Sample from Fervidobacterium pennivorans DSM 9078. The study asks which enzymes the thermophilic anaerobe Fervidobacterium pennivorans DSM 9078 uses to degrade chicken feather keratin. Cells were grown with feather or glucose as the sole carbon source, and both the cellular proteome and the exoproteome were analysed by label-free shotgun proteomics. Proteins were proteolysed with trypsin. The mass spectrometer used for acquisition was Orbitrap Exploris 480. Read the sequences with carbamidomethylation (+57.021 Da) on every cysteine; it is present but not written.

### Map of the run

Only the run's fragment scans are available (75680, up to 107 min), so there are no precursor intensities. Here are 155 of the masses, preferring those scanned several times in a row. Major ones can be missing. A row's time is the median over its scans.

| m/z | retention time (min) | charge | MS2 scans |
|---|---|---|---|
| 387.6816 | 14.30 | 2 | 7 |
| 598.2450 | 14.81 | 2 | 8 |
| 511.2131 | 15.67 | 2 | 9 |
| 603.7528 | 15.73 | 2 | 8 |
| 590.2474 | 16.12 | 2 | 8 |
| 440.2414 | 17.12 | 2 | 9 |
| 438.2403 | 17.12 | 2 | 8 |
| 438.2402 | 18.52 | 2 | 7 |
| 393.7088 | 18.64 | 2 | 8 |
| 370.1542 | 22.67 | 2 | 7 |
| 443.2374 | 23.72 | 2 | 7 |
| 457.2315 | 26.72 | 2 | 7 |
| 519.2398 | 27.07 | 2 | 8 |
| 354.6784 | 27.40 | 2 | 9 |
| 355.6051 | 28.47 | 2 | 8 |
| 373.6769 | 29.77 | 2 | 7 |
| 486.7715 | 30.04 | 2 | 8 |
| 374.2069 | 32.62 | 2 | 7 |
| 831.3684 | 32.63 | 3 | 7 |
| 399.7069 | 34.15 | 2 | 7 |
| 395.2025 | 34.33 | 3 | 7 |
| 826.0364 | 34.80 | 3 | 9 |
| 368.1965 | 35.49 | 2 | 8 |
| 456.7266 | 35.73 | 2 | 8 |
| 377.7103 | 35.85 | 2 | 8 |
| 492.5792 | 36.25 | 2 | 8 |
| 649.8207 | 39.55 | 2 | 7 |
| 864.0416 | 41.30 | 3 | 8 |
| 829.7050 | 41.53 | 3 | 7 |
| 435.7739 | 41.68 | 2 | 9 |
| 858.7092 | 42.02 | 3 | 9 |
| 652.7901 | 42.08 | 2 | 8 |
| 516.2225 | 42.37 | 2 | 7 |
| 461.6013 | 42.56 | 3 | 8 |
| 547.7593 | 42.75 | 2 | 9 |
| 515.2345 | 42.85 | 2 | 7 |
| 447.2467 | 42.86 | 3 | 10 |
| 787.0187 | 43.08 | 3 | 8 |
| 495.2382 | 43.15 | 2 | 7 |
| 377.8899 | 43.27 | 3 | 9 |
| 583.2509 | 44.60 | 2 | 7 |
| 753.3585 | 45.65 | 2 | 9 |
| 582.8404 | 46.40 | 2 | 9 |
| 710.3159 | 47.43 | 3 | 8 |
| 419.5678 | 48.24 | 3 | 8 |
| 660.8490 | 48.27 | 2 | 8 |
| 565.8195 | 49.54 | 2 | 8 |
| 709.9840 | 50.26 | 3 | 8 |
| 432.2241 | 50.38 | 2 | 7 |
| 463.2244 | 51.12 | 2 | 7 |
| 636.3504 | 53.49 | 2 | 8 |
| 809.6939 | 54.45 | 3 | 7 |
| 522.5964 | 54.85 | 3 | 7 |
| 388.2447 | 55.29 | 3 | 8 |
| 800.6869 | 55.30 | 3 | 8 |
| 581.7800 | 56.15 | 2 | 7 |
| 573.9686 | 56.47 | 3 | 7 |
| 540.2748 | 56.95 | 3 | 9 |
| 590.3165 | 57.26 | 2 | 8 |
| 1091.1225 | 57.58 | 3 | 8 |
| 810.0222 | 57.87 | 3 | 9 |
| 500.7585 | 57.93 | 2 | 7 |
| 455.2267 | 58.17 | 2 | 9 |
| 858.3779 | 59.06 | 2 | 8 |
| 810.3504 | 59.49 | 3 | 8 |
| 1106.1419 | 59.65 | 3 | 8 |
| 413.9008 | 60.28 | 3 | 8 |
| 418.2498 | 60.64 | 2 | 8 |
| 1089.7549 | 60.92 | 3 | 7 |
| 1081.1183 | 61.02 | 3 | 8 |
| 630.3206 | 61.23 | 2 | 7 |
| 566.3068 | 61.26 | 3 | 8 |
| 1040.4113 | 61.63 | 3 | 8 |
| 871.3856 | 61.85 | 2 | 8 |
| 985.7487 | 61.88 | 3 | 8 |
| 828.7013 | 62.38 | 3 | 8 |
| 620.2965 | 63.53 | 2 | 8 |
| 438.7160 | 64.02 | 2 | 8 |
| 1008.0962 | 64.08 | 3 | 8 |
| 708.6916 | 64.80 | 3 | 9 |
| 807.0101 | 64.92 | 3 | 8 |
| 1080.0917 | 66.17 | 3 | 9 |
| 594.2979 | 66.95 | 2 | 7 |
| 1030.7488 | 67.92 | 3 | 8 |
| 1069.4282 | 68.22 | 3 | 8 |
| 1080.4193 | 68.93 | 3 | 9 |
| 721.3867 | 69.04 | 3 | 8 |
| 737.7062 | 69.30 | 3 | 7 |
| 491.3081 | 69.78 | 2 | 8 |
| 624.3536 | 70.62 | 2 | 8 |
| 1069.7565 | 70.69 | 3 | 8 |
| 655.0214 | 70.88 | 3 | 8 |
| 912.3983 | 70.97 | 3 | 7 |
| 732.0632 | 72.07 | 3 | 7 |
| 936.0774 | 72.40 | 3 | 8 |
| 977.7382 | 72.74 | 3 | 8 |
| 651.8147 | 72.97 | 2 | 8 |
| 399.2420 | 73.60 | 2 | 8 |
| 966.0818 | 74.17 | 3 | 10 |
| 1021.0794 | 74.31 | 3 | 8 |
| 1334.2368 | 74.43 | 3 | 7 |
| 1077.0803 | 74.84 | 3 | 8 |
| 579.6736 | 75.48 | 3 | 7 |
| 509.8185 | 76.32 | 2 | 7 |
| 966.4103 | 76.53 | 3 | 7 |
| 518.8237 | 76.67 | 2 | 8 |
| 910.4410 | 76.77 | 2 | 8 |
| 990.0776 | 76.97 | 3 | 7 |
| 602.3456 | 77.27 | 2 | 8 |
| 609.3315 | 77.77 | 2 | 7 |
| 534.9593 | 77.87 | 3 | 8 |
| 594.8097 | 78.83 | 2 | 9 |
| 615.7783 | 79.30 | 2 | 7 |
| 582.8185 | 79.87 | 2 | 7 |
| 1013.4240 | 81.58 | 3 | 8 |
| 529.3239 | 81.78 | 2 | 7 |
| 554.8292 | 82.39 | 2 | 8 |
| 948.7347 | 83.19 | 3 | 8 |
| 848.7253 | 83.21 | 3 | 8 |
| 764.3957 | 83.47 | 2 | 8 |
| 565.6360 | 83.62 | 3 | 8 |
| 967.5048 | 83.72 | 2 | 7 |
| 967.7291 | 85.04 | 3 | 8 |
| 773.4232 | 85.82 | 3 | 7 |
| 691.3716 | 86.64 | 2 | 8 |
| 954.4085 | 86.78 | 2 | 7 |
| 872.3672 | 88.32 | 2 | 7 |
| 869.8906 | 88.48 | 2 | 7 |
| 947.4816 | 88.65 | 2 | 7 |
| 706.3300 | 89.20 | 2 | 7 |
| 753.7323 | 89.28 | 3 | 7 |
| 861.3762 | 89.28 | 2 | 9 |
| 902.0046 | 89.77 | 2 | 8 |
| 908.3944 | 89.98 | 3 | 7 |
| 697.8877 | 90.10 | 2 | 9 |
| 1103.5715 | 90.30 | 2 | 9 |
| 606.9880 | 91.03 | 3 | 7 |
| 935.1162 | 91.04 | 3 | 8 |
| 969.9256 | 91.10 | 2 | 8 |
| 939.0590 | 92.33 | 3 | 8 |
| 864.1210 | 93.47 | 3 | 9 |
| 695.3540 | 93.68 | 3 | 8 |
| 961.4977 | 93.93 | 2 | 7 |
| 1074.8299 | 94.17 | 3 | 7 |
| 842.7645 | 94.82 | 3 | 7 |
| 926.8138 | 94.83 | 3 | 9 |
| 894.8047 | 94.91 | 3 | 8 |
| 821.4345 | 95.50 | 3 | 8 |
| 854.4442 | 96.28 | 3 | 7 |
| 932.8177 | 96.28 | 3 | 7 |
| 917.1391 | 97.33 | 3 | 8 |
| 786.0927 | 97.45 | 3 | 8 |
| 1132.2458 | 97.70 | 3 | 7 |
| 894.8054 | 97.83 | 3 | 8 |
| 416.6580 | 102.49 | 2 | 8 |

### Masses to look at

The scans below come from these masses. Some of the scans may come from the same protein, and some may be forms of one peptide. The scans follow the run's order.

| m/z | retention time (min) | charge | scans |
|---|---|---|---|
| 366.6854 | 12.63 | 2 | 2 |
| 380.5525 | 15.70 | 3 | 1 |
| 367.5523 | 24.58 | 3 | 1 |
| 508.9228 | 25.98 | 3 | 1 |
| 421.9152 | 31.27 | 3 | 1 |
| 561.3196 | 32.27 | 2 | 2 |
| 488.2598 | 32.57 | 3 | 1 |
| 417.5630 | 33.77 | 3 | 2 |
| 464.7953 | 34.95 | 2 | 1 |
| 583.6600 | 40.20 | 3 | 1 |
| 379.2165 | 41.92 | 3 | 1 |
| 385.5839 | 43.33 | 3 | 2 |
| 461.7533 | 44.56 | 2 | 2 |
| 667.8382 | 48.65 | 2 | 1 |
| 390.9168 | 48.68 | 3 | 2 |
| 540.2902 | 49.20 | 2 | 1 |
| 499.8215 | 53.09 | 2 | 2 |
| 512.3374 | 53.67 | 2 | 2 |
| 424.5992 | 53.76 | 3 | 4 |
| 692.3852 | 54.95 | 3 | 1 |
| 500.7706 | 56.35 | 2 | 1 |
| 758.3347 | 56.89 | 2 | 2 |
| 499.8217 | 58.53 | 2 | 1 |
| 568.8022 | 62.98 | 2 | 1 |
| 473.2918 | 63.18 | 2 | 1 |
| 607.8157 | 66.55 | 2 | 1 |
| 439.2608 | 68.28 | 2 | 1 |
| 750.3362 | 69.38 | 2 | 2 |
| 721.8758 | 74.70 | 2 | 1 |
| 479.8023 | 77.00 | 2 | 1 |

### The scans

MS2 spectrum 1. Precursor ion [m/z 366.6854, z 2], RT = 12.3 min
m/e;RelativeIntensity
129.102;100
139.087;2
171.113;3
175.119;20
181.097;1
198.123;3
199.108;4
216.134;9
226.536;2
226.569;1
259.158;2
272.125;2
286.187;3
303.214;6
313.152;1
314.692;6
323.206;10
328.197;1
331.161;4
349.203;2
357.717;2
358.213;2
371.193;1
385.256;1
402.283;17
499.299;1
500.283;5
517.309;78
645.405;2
Annotation: no ion series assigned
Potential peptides: no confident match

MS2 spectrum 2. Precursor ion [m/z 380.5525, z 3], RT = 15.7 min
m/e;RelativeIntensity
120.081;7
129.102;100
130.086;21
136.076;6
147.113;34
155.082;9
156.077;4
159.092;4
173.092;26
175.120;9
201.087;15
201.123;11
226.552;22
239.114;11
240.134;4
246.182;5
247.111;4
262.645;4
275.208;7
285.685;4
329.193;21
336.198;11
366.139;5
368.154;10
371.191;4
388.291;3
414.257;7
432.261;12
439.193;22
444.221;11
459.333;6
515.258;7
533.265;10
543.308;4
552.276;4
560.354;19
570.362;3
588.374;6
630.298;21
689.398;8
Annotation: 129.102 is y1-H2O | 130.086 is y1-NH3 | 147.113 is y1 | 239.114 is b2 | 275.208 is y2 | 285.685 is y5-H2O^2 | 368.154 is b3 | 388.291 is y3 | 439.193 is b4 | 459.333 is y4 | 552.276 is b5 | 570.362 is y5-H2O | 588.374 is y5
Potential peptides:
1) THEAIEAIKK (confidence 99%)

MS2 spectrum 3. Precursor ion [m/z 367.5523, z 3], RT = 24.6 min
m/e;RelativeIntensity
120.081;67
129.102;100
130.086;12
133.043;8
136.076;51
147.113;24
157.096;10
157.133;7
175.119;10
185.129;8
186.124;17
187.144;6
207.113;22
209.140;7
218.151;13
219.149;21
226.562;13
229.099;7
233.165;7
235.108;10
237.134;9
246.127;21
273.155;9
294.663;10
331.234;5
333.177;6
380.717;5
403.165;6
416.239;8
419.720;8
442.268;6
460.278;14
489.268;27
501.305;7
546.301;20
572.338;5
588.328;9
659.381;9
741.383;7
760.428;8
Annotation: 129.102 is a2 | 157.096 is b2 | 175.119 is y1 | 380.717 is y7^2 | 416.239 is y8^2 | 442.268 is b5 | 546.301 is y5 | 659.381 is y6 | 760.428 is y7
Potential peptides:
1) GVIATIGKGER (confidence 99%)

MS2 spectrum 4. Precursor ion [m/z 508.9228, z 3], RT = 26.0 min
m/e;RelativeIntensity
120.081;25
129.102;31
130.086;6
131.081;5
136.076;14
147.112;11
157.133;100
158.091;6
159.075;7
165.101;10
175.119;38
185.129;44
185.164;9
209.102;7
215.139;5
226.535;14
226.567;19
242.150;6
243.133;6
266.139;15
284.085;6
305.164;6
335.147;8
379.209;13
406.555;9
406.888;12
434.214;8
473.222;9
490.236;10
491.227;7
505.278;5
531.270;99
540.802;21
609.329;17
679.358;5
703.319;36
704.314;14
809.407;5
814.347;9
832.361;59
Annotation: 120.081 is Imm-F | 136.076 is Imm-Y | 158.091 is y1-NH3 | 175.119 is y1 | 406.555 is y10^3 | 406.888 is y10^3 iso1 | 505.278 is y8^2 | 540.802 is y9^2 | 609.329 is y10^2
Potential peptides:
1) FCHAGYVYRPVR (confidence 90%)

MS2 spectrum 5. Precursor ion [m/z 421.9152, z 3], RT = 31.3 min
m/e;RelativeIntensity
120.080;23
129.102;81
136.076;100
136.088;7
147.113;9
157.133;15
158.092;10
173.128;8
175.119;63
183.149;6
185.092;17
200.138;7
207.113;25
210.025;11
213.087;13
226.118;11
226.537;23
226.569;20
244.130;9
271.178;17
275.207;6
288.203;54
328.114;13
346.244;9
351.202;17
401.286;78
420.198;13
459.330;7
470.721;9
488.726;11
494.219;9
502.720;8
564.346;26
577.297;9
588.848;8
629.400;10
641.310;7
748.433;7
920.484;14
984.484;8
Annotation: 120.080 is Imm-F | 129.102 is y1-H2O | 147.113 is y1 | 207.113 is a2 | 275.207 is y2 | 346.244 is y3 | 459.330 is y4 | 577.297 is b5 | 588.848 is y10^2
Potential peptides:
1) SFDKVVEIAKK (confidence 90%)

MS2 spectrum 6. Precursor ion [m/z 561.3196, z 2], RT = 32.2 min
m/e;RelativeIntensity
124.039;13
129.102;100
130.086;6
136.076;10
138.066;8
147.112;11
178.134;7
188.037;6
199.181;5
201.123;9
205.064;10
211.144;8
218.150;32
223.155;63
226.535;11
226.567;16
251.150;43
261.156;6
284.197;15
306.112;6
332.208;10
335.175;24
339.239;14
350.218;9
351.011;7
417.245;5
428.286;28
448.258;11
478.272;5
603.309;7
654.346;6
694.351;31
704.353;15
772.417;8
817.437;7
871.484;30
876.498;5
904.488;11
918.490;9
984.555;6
Annotation: 201.123 is y2-NH3 | 211.144 is PL internal | 218.150 is y2 | 223.155 is a2 | 251.150 is b2 | 332.208 is b3-H2O | 339.239 is PLK internal | 350.218 is b3 | 428.286 is y4 | 478.272 is b5 | 694.351 is b7 | 772.417 is y8 | 871.484 is y9 | 876.498 is a9 | 904.488 is b9
Potential peptides:
1) HIVGATDPLKA (confidence 99%)

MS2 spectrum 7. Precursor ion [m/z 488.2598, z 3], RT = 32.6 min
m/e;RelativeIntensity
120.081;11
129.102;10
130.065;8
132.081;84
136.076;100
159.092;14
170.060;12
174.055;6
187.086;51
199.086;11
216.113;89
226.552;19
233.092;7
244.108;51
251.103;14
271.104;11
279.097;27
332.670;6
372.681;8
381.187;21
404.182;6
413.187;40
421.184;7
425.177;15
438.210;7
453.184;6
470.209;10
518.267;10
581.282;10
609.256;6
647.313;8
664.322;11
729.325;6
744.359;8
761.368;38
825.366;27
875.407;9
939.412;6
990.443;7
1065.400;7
Annotation: 120.081 is Imm-F | 372.681 is y7^2 | 518.267 is y5 | 647.313 is y6 | 744.359 is y7
Potential peptides:
1) KTGLTFAPEAGSQR (confidence 60%)
2) none of these (confidence 40%)

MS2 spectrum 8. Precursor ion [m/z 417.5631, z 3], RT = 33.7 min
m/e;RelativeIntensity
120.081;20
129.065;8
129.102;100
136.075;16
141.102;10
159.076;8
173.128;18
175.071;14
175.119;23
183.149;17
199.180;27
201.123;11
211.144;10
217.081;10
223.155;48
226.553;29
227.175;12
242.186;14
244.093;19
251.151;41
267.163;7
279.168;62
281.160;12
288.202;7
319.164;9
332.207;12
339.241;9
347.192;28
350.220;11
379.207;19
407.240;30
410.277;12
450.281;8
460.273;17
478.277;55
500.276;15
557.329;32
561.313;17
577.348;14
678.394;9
Relative to scan 6, this peptide measures about 129.04 Da heavier. Recurring here: that scan's b2, b3 and b5. Moved by the same mass: scan 6's y2 to 347.192 (y3 here), y4 to 557.329 (y5 here).
Annotation: 129.065 is GA internal | 183.149 is PL-CO internal | 211.144 is PL internal | 217.081 is TD internal | 223.155 is a2 | 242.186 is LK internal | 251.151 is b2 | 279.168 is y5^2 | 281.160 is b6-H2O^2 | 332.207 is b3-H2O | 339.241 is PLK internal | 347.192 is y3 | 350.220 is b3 | 407.240 is b4 | 410.277 is PLKA internal | 450.281 is a5 | 460.273 is y4 | 478.277 is b5 | 557.329 is y5 | 561.313 is b6-H2O
Potential peptides:
1) HIVGATDPLKAE (confidence 99%)

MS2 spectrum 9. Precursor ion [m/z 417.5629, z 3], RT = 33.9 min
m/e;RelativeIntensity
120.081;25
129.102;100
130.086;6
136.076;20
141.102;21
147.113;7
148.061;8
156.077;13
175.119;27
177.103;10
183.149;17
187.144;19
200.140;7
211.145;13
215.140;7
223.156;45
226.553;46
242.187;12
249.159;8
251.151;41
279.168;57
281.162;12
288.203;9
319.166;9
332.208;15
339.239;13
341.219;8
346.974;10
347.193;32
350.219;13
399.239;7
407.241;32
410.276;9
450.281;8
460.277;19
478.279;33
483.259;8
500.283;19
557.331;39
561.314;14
Same precursor as scan 8 and at about the same time. Shared peaks include scan 8's b2, b3, b4, b5, y3, y4, y5 and y5^2.
Annotation: 148.061 is y1 | 183.149 is PL-CO internal | 200.140 is KA internal | 211.145 is PL internal | 223.156 is a2 | 242.187 is LK internal | 251.151 is b2 | 279.168 is y5^2 | 281.162 is b6-H2O^2 | 332.208 is b3-H2O | 339.239 is PLK internal | 341.219 is IVGA internal | 347.193 is y3 | 350.219 is b3 | 407.241 is b4 | 410.276 is PLKA internal | 450.281 is a5 | 460.277 is y4 | 478.279 is b5 | 557.331 is y5 | 561.314 is b6-H2O
Potential peptides:
1) HIVGATDPLKAE (confidence 99%)

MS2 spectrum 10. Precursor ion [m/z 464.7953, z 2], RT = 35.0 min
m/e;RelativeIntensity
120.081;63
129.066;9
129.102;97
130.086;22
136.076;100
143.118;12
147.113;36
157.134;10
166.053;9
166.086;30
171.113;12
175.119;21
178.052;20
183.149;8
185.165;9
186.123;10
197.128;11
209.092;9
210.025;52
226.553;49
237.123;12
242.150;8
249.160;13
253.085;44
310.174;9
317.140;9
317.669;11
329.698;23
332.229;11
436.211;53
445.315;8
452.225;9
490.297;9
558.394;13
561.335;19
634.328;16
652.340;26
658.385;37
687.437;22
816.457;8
Annotation: 129.066 is b2 | 129.102 is y1-H2O | 130.086 is y1-NH3 | 147.113 is y1 | 242.150 is b3 | 332.229 is y3 | 445.315 is y4 | 558.394 is y5 | 687.437 is y6
Potential peptides:
1) GALELIGKK (confidence 90%)
Probable co-eluting peptide: LGTPALTTR (2+), giving 171.113 is b2 | 175.119 is y1 | 490.297 is y4 | 561.335 is y5 | 658.385 is y6 | 816.457 is y8

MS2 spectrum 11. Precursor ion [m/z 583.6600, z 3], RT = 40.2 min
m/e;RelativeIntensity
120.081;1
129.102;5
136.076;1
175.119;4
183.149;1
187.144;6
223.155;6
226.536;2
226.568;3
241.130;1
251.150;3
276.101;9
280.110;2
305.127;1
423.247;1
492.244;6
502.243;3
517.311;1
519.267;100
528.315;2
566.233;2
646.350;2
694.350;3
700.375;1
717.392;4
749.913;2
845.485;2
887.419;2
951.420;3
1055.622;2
Compared with scan 8, this peptide measures about 498.29 Da heavier. The peaks in common include scan 8's b2. Shifted by that mass, divided by the ion's charge: that scan's y3 to 845.485 (y8 here), y5 to 1055.622 (y10 here), y5^2 to 528.315 (y10^2 here).
Annotation: 175.119 is y1 | 223.155 is a2 | 251.150 is b2 | 423.247 is y8^2 | 517.311 is y5 | 528.315 is y10^2 | 646.350 is y6 | 694.350 is b7 | 700.375 is y14^2 | 717.392 is y7 | 749.913 is y15^2 | 845.485 is y8 | 1055.622 is y10
Potential peptides:
1) HIVGATDPLKAEAGTIR (confidence 99%)

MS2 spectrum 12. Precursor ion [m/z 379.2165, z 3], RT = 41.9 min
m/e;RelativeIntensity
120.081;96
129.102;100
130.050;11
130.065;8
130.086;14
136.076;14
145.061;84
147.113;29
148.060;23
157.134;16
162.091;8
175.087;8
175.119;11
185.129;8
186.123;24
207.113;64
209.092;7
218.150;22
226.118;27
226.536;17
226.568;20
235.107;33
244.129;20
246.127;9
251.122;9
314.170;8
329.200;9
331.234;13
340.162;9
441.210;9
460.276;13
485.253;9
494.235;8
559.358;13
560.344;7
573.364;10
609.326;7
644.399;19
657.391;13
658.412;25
Against scan 5, the neutral mass is about 128.10 Da lighter. Shared peaks include scan 5's y1. Shifted by that mass: scan 5's y3 to 218.150 (y2 here), y4 to 331.234 (y3 here).
Annotation: 120.081 is Imm-F | 129.102 is y1-H2O | 130.086 is y1-NH3 | 147.113 is y1 | 207.113 is a2 | 218.150 is y2 | 235.107 is b2 | 314.170 is EIA internal | 331.234 is y3 | 460.276 is y4 | 658.412 is y6
Potential peptides:
1) SFDKVVEIAK (confidence 99%)

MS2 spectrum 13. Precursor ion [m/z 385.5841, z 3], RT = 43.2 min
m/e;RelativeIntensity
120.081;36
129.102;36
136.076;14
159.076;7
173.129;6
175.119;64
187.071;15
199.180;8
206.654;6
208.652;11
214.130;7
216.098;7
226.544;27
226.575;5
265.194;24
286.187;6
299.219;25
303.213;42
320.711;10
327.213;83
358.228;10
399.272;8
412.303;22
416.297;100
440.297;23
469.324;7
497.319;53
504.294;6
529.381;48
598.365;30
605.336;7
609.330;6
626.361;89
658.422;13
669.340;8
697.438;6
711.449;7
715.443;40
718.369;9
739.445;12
Annotation: 159.076 is GE-CO internal | 175.119 is y1 | 187.071 is GE internal | 208.652 is y3^2 | 214.130 is b2 | 265.194 is y4^2 | 286.187 is y2-NH3 | 299.219 is a3 | 303.213 is y2 | 320.711 is y5-H2O^2 | 327.213 is b3 | 358.228 is y6^2 | 399.272 is y3-NH3 | 412.303 is a4 | 416.297 is y3 | 440.297 is b4 | 469.324 is a5 | 497.319 is b5 | 529.381 is y4 | 598.365 is a6 | 609.330 is b6-NH3 | 626.361 is b6 | 658.422 is y5 | 697.438 is y6-H2O | 711.449 is a7 | 715.443 is y6 | 739.445 is b7
Potential peptides:
1) RGLIGEILKR (confidence 99%)

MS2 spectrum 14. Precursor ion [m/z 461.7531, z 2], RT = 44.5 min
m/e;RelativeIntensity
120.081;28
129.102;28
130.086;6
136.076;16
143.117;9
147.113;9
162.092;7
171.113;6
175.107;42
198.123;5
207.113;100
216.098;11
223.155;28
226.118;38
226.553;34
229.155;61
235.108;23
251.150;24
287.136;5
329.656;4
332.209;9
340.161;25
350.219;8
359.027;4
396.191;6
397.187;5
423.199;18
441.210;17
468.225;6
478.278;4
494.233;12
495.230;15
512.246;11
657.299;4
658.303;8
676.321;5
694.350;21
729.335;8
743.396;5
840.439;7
Against scan 6, the neutral mass is about 199.13 Da lighter. The peaks in common include that scan's b2, b3, b5 and b7. Moved by the same mass: that scan's y4 to 229.155 (y2 here).
Annotation: 223.155 is a2 | 229.155 is y2 | 251.150 is b2 | 332.209 is b3-H2O | 350.219 is b3 | 478.278 is b5 | 694.350 is b7
Potential peptides:
1) HIVGATDPL (confidence 95%)

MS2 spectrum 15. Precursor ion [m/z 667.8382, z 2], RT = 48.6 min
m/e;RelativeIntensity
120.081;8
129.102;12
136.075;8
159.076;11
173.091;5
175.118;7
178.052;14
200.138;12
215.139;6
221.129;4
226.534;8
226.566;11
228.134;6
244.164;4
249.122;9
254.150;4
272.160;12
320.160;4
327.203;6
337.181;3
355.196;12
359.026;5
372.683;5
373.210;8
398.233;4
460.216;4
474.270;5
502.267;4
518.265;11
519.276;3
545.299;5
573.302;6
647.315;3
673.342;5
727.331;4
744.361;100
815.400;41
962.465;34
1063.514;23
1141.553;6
Annotation: 120.081 is Imm-F | 159.076 is b2 | 175.118 is y1 | 215.139 is LT internal | 221.129 is TF-CO internal | 244.164 is a3 | 249.122 is TF internal | 254.150 is b3-H2O | 272.160 is b3 | 320.160 is TFA internal | 355.196 is b4-H2O | 372.683 is y7^2 | 373.210 is b4 | 502.267 is b5-H2O | 518.265 is y5 | 573.302 is b6-H2O | 647.315 is y6 | 727.331 is y7-NH3 | 744.361 is y7 | 815.400 is y8 | 962.465 is y9 | 1063.514 is y10
Potential peptides:
1) TGLTFAPEAGSQR (confidence 99%)

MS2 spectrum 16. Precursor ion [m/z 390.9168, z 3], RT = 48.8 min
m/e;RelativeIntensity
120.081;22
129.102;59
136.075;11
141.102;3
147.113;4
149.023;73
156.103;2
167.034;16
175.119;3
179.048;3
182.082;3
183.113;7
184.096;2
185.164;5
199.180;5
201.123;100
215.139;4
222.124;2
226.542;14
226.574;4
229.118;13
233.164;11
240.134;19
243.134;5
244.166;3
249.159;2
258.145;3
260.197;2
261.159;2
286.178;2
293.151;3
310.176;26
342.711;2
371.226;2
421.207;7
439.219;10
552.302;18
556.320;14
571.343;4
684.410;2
Annotation: 120.081 is Imm-F | 175.119 is y1 | 233.164 is a2 | 261.159 is b2 | 342.711 is y6^2 | 556.320 is y5 | 684.410 is y6
Potential peptides:
1) FIILKPNAVR (confidence 60%)
2) none of these (confidence 40%)

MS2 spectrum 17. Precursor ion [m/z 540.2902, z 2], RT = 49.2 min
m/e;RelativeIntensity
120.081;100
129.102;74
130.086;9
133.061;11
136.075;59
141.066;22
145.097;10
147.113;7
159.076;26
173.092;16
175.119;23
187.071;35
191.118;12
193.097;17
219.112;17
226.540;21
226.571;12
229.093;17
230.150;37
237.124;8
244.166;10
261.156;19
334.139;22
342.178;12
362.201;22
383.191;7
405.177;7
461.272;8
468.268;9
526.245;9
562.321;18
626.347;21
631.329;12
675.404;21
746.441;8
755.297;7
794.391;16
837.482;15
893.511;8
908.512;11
Annotation: 120.081 is Imm-F | 133.061 is y1 | 159.076 is a2 | 187.071 is b2 | 261.156 is y2 | 334.139 is b3 | 362.201 is y3 | 405.177 is b4 | 461.272 is y4 | 562.321 is y5 | 675.404 is y6 | 746.441 is y7 | 893.511 is y8
Potential peptides:
1) GEFALTVTKN (confidence 99%)

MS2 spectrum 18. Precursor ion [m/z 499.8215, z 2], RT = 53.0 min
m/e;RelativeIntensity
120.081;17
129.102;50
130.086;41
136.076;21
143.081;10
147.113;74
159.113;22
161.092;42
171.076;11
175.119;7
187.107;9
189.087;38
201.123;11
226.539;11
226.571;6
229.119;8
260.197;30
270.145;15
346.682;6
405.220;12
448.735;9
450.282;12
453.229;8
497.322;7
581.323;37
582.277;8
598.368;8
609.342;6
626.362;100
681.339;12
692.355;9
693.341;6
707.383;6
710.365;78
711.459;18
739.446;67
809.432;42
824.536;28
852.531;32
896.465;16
Against scan 13, the neutral mass is about 156.10 Da lighter. Shared peaks include scan 13's b5, b6 and b7. Moved by the same mass: that scan's y2 to 147.113 (y1 here), y3 to 260.197 (y2 here).
Annotation: 129.102 is y1-H2O | 130.086 is y1-NH3 | 147.113 is y1 | 260.197 is y2 | 497.322 is b5 | 598.368 is a6 | 609.342 is b6-NH3 | 626.362 is b6 | 739.446 is b7 | 824.536 is a8 | 852.531 is b8
Potential peptides:
1) RGLIGEILK (confidence 98%)

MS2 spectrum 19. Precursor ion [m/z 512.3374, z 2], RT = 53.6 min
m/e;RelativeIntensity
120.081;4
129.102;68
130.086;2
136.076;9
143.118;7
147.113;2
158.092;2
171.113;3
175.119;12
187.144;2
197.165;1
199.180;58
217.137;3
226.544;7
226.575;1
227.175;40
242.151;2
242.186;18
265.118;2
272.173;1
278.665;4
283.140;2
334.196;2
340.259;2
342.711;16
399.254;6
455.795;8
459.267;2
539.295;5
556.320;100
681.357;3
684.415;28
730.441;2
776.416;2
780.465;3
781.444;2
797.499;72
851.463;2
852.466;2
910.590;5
Annotation: 143.118 is AV-CO internal | 158.092 is y1-NH3 | 171.113 is AV internal | 175.119 is y1 | 199.180 is a2 | 227.175 is b2 | 242.186 is LK internal | 278.665 is y5^2 | 283.140 is PNA internal | 334.196 is y6-NH3^2 | 340.259 is b3 | 342.711 is y6^2 | 399.254 is y7^2 | 455.795 is y8^2 | 459.267 is y4 | 539.295 is y5-NH3 | 556.320 is y5 | 684.415 is y6 | 780.465 is y7-NH3 | 797.499 is y7 | 910.590 is y8
Potential peptides:
1) IILKPNAVR (confidence 99%)

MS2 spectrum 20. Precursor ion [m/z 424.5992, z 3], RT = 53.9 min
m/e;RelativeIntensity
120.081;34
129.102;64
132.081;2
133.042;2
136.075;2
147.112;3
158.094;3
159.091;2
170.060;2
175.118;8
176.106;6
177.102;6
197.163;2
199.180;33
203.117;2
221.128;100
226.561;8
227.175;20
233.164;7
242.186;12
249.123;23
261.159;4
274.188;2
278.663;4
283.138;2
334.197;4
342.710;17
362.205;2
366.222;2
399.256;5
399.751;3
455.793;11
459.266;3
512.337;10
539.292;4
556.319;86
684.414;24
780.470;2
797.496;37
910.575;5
Relative to scan 19, the neutral mass is about 248.12 Da heavier. Shared peaks include scan 19's y5, y5^2, y6, y6^2, y7, y7^2, y8 and y8^2.
Annotation: 120.081 is Imm-F | 158.094 is y1-NH3 | 175.118 is y1 | 199.180 is II-CO internal | 221.128 is a2 | 227.175 is II internal | 233.164 is FI-CO internal | 242.186 is LK internal | 249.123 is b2 | 261.159 is FI internal | 274.188 is y2 | 278.663 is y5^2 | 283.138 is PNA internal | 334.197 is y6-NH3^2 | 342.710 is y6^2 | 362.205 is b3 | 399.256 is y7^2 | 455.793 is y8^2 | 459.266 is y4 | 512.337 is y9^2 | 539.292 is y5-NH3 | 556.319 is y5 | 684.414 is y6 | 780.470 is y7-NH3 | 797.496 is y7 | 910.575 is y8
Potential peptides:
1) TFIILKPNAVR (confidence 99%)

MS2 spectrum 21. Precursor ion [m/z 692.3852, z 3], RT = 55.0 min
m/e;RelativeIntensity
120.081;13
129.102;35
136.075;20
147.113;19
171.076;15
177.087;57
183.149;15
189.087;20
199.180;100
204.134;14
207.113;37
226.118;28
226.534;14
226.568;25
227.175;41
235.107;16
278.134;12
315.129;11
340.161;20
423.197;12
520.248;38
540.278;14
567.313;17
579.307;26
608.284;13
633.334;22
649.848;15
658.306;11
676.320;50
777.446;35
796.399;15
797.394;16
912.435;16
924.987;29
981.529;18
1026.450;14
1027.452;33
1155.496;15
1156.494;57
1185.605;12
Annotation: 129.102 is y1-H2O | 136.075 is Imm-Y | 147.113 is y1 | 199.180 is a2 | 204.134 is y2 | 227.175 is b2 | 567.313 is y5 | 649.848 is b11^2 | 777.446 is y7 | 924.987 is y16^2 | 981.529 is y17^2 | 1185.605 is b10
Potential peptides:
1) IIEEERETGKLPISLYGK (confidence 90%)
Probable co-eluting peptide: LLEDDYLGGSGSR (2+), giving 520.248 is y6 | 633.334 is y7 | 1026.450 is y10 | 1155.496 is y11

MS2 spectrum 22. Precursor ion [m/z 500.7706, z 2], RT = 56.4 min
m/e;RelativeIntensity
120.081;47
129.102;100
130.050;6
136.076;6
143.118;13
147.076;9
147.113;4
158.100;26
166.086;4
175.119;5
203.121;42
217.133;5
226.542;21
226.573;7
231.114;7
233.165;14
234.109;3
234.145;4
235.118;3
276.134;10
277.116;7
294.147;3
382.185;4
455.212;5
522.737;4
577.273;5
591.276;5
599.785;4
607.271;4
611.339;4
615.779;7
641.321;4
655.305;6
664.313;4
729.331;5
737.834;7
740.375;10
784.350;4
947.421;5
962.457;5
Annotation: 120.081 is Imm-F | 129.102 is y1-H2O | 136.076 is Imm-Y | 147.113 is y1 | 233.165 is a2 | 234.145 is y2 | 611.339 is y5 | 740.375 is y6
Potential peptides:
1) FLEYTLSK (confidence 98%)

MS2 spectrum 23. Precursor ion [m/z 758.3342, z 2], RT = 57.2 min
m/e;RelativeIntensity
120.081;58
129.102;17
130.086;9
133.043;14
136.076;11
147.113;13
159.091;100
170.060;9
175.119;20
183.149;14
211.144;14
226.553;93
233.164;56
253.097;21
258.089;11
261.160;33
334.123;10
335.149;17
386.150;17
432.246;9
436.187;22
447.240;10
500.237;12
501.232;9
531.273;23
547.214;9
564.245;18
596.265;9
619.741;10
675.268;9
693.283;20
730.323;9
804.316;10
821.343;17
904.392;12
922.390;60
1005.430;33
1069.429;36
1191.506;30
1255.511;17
Annotation: 120.081 is Imm-F | 129.102 is y1-H2O | 130.086 is y1-NH3 | 133.043 is Imm-C(cam) | 147.113 is y1 | 159.091 is Imm-W | 233.164 is a2 | 261.160 is b2 | 334.123 is WM[Oxidation] internal | 436.187 is y3 | 447.240 is b3 | 547.214 is y4-NH3 | 564.245 is y4 | 619.741 is y9-NH3^2 | 675.268 is y5-H2O | 693.283 is y5 | 804.316 is y6-NH3 | 821.343 is y6 | 904.392 is y7-H2O | 922.390 is y7 | 1005.430 is y8-CH4SO | 1069.429 is y8 | 1191.506 is y9-CH4SO | 1255.511 is y9
Potential peptides:
1) FLWM[Oxidation]TQEQCEK (confidence 99%)

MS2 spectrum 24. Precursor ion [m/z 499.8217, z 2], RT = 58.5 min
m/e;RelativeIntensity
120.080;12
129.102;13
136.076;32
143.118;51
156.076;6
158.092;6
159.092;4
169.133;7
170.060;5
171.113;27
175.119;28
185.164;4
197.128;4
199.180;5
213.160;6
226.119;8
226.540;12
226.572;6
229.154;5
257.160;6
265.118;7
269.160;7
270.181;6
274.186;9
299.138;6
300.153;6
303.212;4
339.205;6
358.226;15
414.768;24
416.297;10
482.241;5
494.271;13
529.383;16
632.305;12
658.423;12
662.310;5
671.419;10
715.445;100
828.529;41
Compared with scan 13, this peptide measures about 156.10 Da lighter. The peaks in common include scan 13's y1, y2, y3, y4, y5, y6 and y6^2. Moved by the same mass: that scan's b3 to 171.113 (b2 here).
Annotation: 143.118 is a2 | 158.092 is y1-NH3 | 171.113 is b2 | 175.119 is y1 | 300.153 is IGE internal | 303.212 is y2 | 358.226 is y6^2 | 414.768 is y7^2 | 416.297 is y3 | 529.383 is y4 | 658.423 is y5 | 715.445 is y6 | 828.529 is y7
Potential peptides:
1) GLIGEILKR (confidence 99%)

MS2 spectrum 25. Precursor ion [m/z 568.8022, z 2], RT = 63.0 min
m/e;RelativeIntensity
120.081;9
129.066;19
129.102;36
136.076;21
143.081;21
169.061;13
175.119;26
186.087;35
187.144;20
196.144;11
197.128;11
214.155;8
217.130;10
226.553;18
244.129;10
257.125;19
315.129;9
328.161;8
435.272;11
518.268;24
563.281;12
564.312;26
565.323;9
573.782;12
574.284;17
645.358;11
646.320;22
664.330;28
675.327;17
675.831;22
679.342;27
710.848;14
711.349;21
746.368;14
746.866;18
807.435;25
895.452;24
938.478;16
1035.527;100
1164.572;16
Annotation: 136.076 is Imm-Y | 175.119 is y1 | 214.155 is a2 | 645.358 is y5 | 895.452 is y7
Potential peptides:
1) QISYDEILR (confidence 90%)

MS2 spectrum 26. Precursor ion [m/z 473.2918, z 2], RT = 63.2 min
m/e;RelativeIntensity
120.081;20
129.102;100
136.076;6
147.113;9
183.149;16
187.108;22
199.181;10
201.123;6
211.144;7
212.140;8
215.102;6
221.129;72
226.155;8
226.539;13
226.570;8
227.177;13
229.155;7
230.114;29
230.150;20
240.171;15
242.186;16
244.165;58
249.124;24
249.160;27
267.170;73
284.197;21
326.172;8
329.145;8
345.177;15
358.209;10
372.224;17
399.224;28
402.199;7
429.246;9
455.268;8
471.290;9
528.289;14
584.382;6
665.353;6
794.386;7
Compared with scan 20, the neutral mass is about 326.21 Da lighter. Recurring here: scan 20's b2. Shifted by that mass: that scan's y5 to 230.114 (y2 here), y6 to 358.209 (y3 here), y7 to 471.290 (y4 here), y8 to 584.382 (y5 here).
Annotation: 120.081 is Imm-F | 221.129 is a2 | 230.114 is y2 | 249.124 is b2 | 358.209 is y3 | 471.290 is y4 | 584.382 is y5
Potential peptides:
1) TFIILKPN (confidence 85%)
2) none of these (confidence 15%)

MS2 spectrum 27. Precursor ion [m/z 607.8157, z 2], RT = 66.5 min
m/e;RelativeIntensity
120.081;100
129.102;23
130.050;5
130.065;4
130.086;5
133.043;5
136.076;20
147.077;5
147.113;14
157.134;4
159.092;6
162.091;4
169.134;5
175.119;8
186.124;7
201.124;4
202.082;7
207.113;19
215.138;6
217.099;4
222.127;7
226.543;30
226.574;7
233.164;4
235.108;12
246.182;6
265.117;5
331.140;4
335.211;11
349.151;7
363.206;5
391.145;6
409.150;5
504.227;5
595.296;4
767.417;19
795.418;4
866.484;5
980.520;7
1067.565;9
Annotation: 120.081 is Imm-F | 129.102 is y1-H2O | 130.086 is y1-NH3 | 133.043 is Imm-C(cam) | 147.113 is y1 | 202.082 is SN internal | 207.113 is a2 | 215.138 is TI internal | 217.099 is b2-H2O | 235.108 is b2 | 246.182 is y2 | 331.140 is b3-H2O | 349.151 is b3 | 767.417 is y6 | 866.484 is y7 | 980.520 is y8 | 1067.565 is y9
Potential peptides:
1) FSNVCFTIVK (confidence 99%)

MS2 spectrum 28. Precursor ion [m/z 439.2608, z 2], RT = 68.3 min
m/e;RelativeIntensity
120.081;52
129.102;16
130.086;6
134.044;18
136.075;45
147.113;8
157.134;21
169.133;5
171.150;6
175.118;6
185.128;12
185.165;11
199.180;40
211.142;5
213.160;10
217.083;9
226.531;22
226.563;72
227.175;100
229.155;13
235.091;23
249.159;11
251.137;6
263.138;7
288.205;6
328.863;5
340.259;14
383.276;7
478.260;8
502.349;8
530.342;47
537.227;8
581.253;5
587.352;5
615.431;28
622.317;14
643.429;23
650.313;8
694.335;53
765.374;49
Annotation: 120.081 is Imm-F | 199.180 is a2 | 217.083 is y2-H2O | 227.175 is b2 | 235.091 is y2 | 383.276 is b3 | 502.349 is a4 | 530.342 is b4 | 615.431 is a5 | 643.429 is b5
Potential peptides:
1) ILRFLSE (confidence 80%)
2) none of these (confidence 20%)

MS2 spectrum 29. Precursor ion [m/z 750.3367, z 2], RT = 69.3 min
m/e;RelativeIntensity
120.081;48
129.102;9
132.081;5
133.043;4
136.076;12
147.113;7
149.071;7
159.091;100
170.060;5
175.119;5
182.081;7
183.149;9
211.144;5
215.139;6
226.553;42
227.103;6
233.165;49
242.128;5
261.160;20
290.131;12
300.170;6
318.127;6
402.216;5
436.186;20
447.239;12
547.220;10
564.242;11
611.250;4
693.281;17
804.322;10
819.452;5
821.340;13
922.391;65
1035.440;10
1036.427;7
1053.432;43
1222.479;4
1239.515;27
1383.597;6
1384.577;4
Relative to scan 23, the neutral mass is about 16.00 Da lighter. The peaks in common include that scan's b2, b3, y1, y3, y4, y5, y6 and y7. Shifted by that mass: that scan's y8 to 1053.432, y9 to 1239.515.
Annotation: 120.081 is Imm-F | 129.102 is y1-H2O | 133.043 is Imm-C(cam) | 147.113 is y1 | 159.091 is Imm-W | 233.165 is a2 | 261.160 is b2 | 290.131 is WM-CO internal | 300.170 is LW internal | 318.127 is WM internal | 436.186 is y3 | 447.239 is b3 | 547.220 is y4-NH3 | 564.242 is y4 | 611.250 is y9-H2O^2 | 693.281 is y5 | 804.322 is y6-NH3 | 821.340 is y6 | 922.391 is y7 | 1053.432 is y8 | 1222.479 is y9-NH3 | 1239.515 is y9
Potential peptides:
1) FLWMTQEQCEK (confidence 99%)

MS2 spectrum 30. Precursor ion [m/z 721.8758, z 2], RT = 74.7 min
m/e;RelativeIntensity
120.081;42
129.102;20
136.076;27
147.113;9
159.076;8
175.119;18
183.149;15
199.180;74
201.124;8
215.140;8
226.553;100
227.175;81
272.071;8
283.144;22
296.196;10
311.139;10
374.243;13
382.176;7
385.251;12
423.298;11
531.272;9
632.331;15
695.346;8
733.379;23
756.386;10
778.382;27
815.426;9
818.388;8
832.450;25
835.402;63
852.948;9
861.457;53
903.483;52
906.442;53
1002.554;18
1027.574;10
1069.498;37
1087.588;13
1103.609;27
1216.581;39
Annotation: 120.081 is Imm-F | 136.076 is Imm-Y | 175.119 is y1 | 199.180 is a2 | 227.175 is b2 | 283.144 is FY-CO internal | 311.139 is FY internal | 374.243 is b3 | 382.176 is FYA internal | 778.382 is y7 | 835.402 is y8 | 906.442 is y9 | 1069.498 is y10 | 1216.581 is y11
Potential peptides:
1) IIFYAGPTFSNGR (confidence 99%)
Probable co-eluting peptide: LIITVAVTGAEVTR (2+), giving 632.331 is y6 | 733.379 is y7 | 832.450 is y8 | 903.483 is y9 | 1002.554 is y10 | 1103.609 is y11

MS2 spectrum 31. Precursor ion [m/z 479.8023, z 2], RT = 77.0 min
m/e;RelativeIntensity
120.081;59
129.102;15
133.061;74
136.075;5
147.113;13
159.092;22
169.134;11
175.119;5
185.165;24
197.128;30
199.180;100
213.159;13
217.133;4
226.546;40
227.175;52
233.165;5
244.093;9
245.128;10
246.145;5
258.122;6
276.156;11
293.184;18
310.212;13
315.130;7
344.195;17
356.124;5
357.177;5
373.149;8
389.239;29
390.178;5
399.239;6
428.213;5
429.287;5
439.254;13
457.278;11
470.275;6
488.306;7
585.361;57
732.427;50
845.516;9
Annotation: 120.081 is Imm-F | 129.102 is y1-H2O | 147.113 is y1 | 169.134 is PV-CO internal | 185.165 is VI-CO internal | 197.128 is PV internal | 199.180 is a2 | 213.159 is VI internal | 217.133 is FP-CO internal | 227.175 is b2 | 245.128 is FP internal | 276.156 is y2 | 293.184 is y5^2 | 310.212 is PVI internal | 344.195 is FPV internal | 389.239 is y3 | 439.254 is PVIE internal | 457.278 is LFPV internal | 488.306 is y4 | 585.361 is y5 | 732.427 is y6 | 845.516 is y7
Potential peptides:
1) LLFPVIEK (confidence 99%)

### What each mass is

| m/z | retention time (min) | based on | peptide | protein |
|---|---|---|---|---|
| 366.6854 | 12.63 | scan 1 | unlabelled | - |
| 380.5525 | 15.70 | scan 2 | THEAIEAIKK | Hydro-lyase family enzyme, Fe-S type, tartrate/fumarate subfamily (H9UB59) |
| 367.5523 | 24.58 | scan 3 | GVIATIGKGER | Hydro-lyase family enzyme, Fe-S type, tartrate/fumarate subfamily (H9UB59) |
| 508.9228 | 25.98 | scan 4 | FCHAGYVYRPVR | Radical SAM family uncharacterized protein (H9UCF0) |
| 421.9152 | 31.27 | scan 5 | SFDKVVEIAKK | Radical SAM family uncharacterized protein (H9UCF0) |
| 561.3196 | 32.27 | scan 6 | HIVGATDPLKA | ndk |
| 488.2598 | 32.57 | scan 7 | KTGLTFAPEAGSQR (uncertain) | Radical SAM family uncharacterized protein (H9UCF0), if the peptide is right |
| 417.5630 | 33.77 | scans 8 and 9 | HIVGATDPLKAE | ndk |
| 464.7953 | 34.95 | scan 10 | GALELIGKK | Flavin-nucleotide-binding protein (H9UE37) |
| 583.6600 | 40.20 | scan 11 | HIVGATDPLKAEAGTIR | ndk |
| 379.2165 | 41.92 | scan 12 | SFDKVVEIAK | Radical SAM family uncharacterized protein (H9UCF0) |
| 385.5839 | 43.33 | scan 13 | RGLIGEILKR | ndk |
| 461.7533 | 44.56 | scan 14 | HIVGATDPL | ndk |
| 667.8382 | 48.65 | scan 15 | TGLTFAPEAGSQR | Radical SAM family uncharacterized protein (H9UCF0) |
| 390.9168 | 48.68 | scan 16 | FIILKPNAVR (uncertain) | ndk, if the peptide is right |
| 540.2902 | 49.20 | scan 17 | GEFALTVTKN | ndk |
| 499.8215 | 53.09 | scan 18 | RGLIGEILK | ndk |
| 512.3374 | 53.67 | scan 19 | IILKPNAVR | ndk |
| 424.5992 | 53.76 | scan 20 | TFIILKPNAVR | ndk |
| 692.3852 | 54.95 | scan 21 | IIEEERETGKLPISLYGK | Hydro-lyase family enzyme, Fe-S type, tartrate/fumarate subfamily (H9UB59) |
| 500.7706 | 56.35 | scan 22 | FLEYTLSK | Hydro-lyase family enzyme, Fe-S type, tartrate/fumarate subfamily (H9UB59) |
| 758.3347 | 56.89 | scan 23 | FLWM[Oxidation]TQEQCEK | ndk |
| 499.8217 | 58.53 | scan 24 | GLIGEILKR | ndk |
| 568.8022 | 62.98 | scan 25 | QISYDEILR | Radical SAM family uncharacterized protein (H9UCF0) |
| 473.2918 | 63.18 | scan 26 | TFIILKPN | ndk |
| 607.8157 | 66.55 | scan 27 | FSNVCFTIVK | Flavin-nucleotide-binding protein (H9UE37) |
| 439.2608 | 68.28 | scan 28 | ILRFLSE (uncertain) | Radical SAM family uncharacterized protein (H9UCF0), if the peptide is right |
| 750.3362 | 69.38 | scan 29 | FLWMTQEQCEK | ndk |
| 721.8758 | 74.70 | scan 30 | IIFYAGPTFSNGR | Hydro-lyase family enzyme, Fe-S type, tartrate/fumarate subfamily (H9UB59) |
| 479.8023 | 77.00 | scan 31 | LLFPVIEK | Radical SAM family uncharacterized protein (H9UCF0) |

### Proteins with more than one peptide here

- Scans 2, 3, 21, 22 and 30: 5 peptides of Hydro-lyase family enzyme, Fe-S type, tartrate/fumarate subfamily (Ferpe_0623, H9UB59). These scans cover residues 38-68 and 82-110 of its 171 residues.
- Scans 4, 5, 12, 15, 25 and 31: 6 peptides of Radical SAM family uncharacterized protein (Ferpe_1088, H9UCF0). These scans cover residues 272-283, 286-296, 361-373, 381-389 and 498-505 of its 597 residues. Scans 7 and 28 may belong here too.
- Scans 6, 8, 9, 11, 13, 14, 17, 18, 19, 20, 23, 24, 26 and 29: 12 peptides of Nucleoside diphosphate kinase (ndk, H9UCK0). These scans cover residues 4-24, 37-47 and 86-112 of its 147 residues. Scan 16 may belong here too.
- Scans 10 and 27: 2 peptides of Flavin-nucleotide-binding protein (Ferpe_1724, H9UE37). These scans cover residues 70-79 and 112-120 of its 156 residues.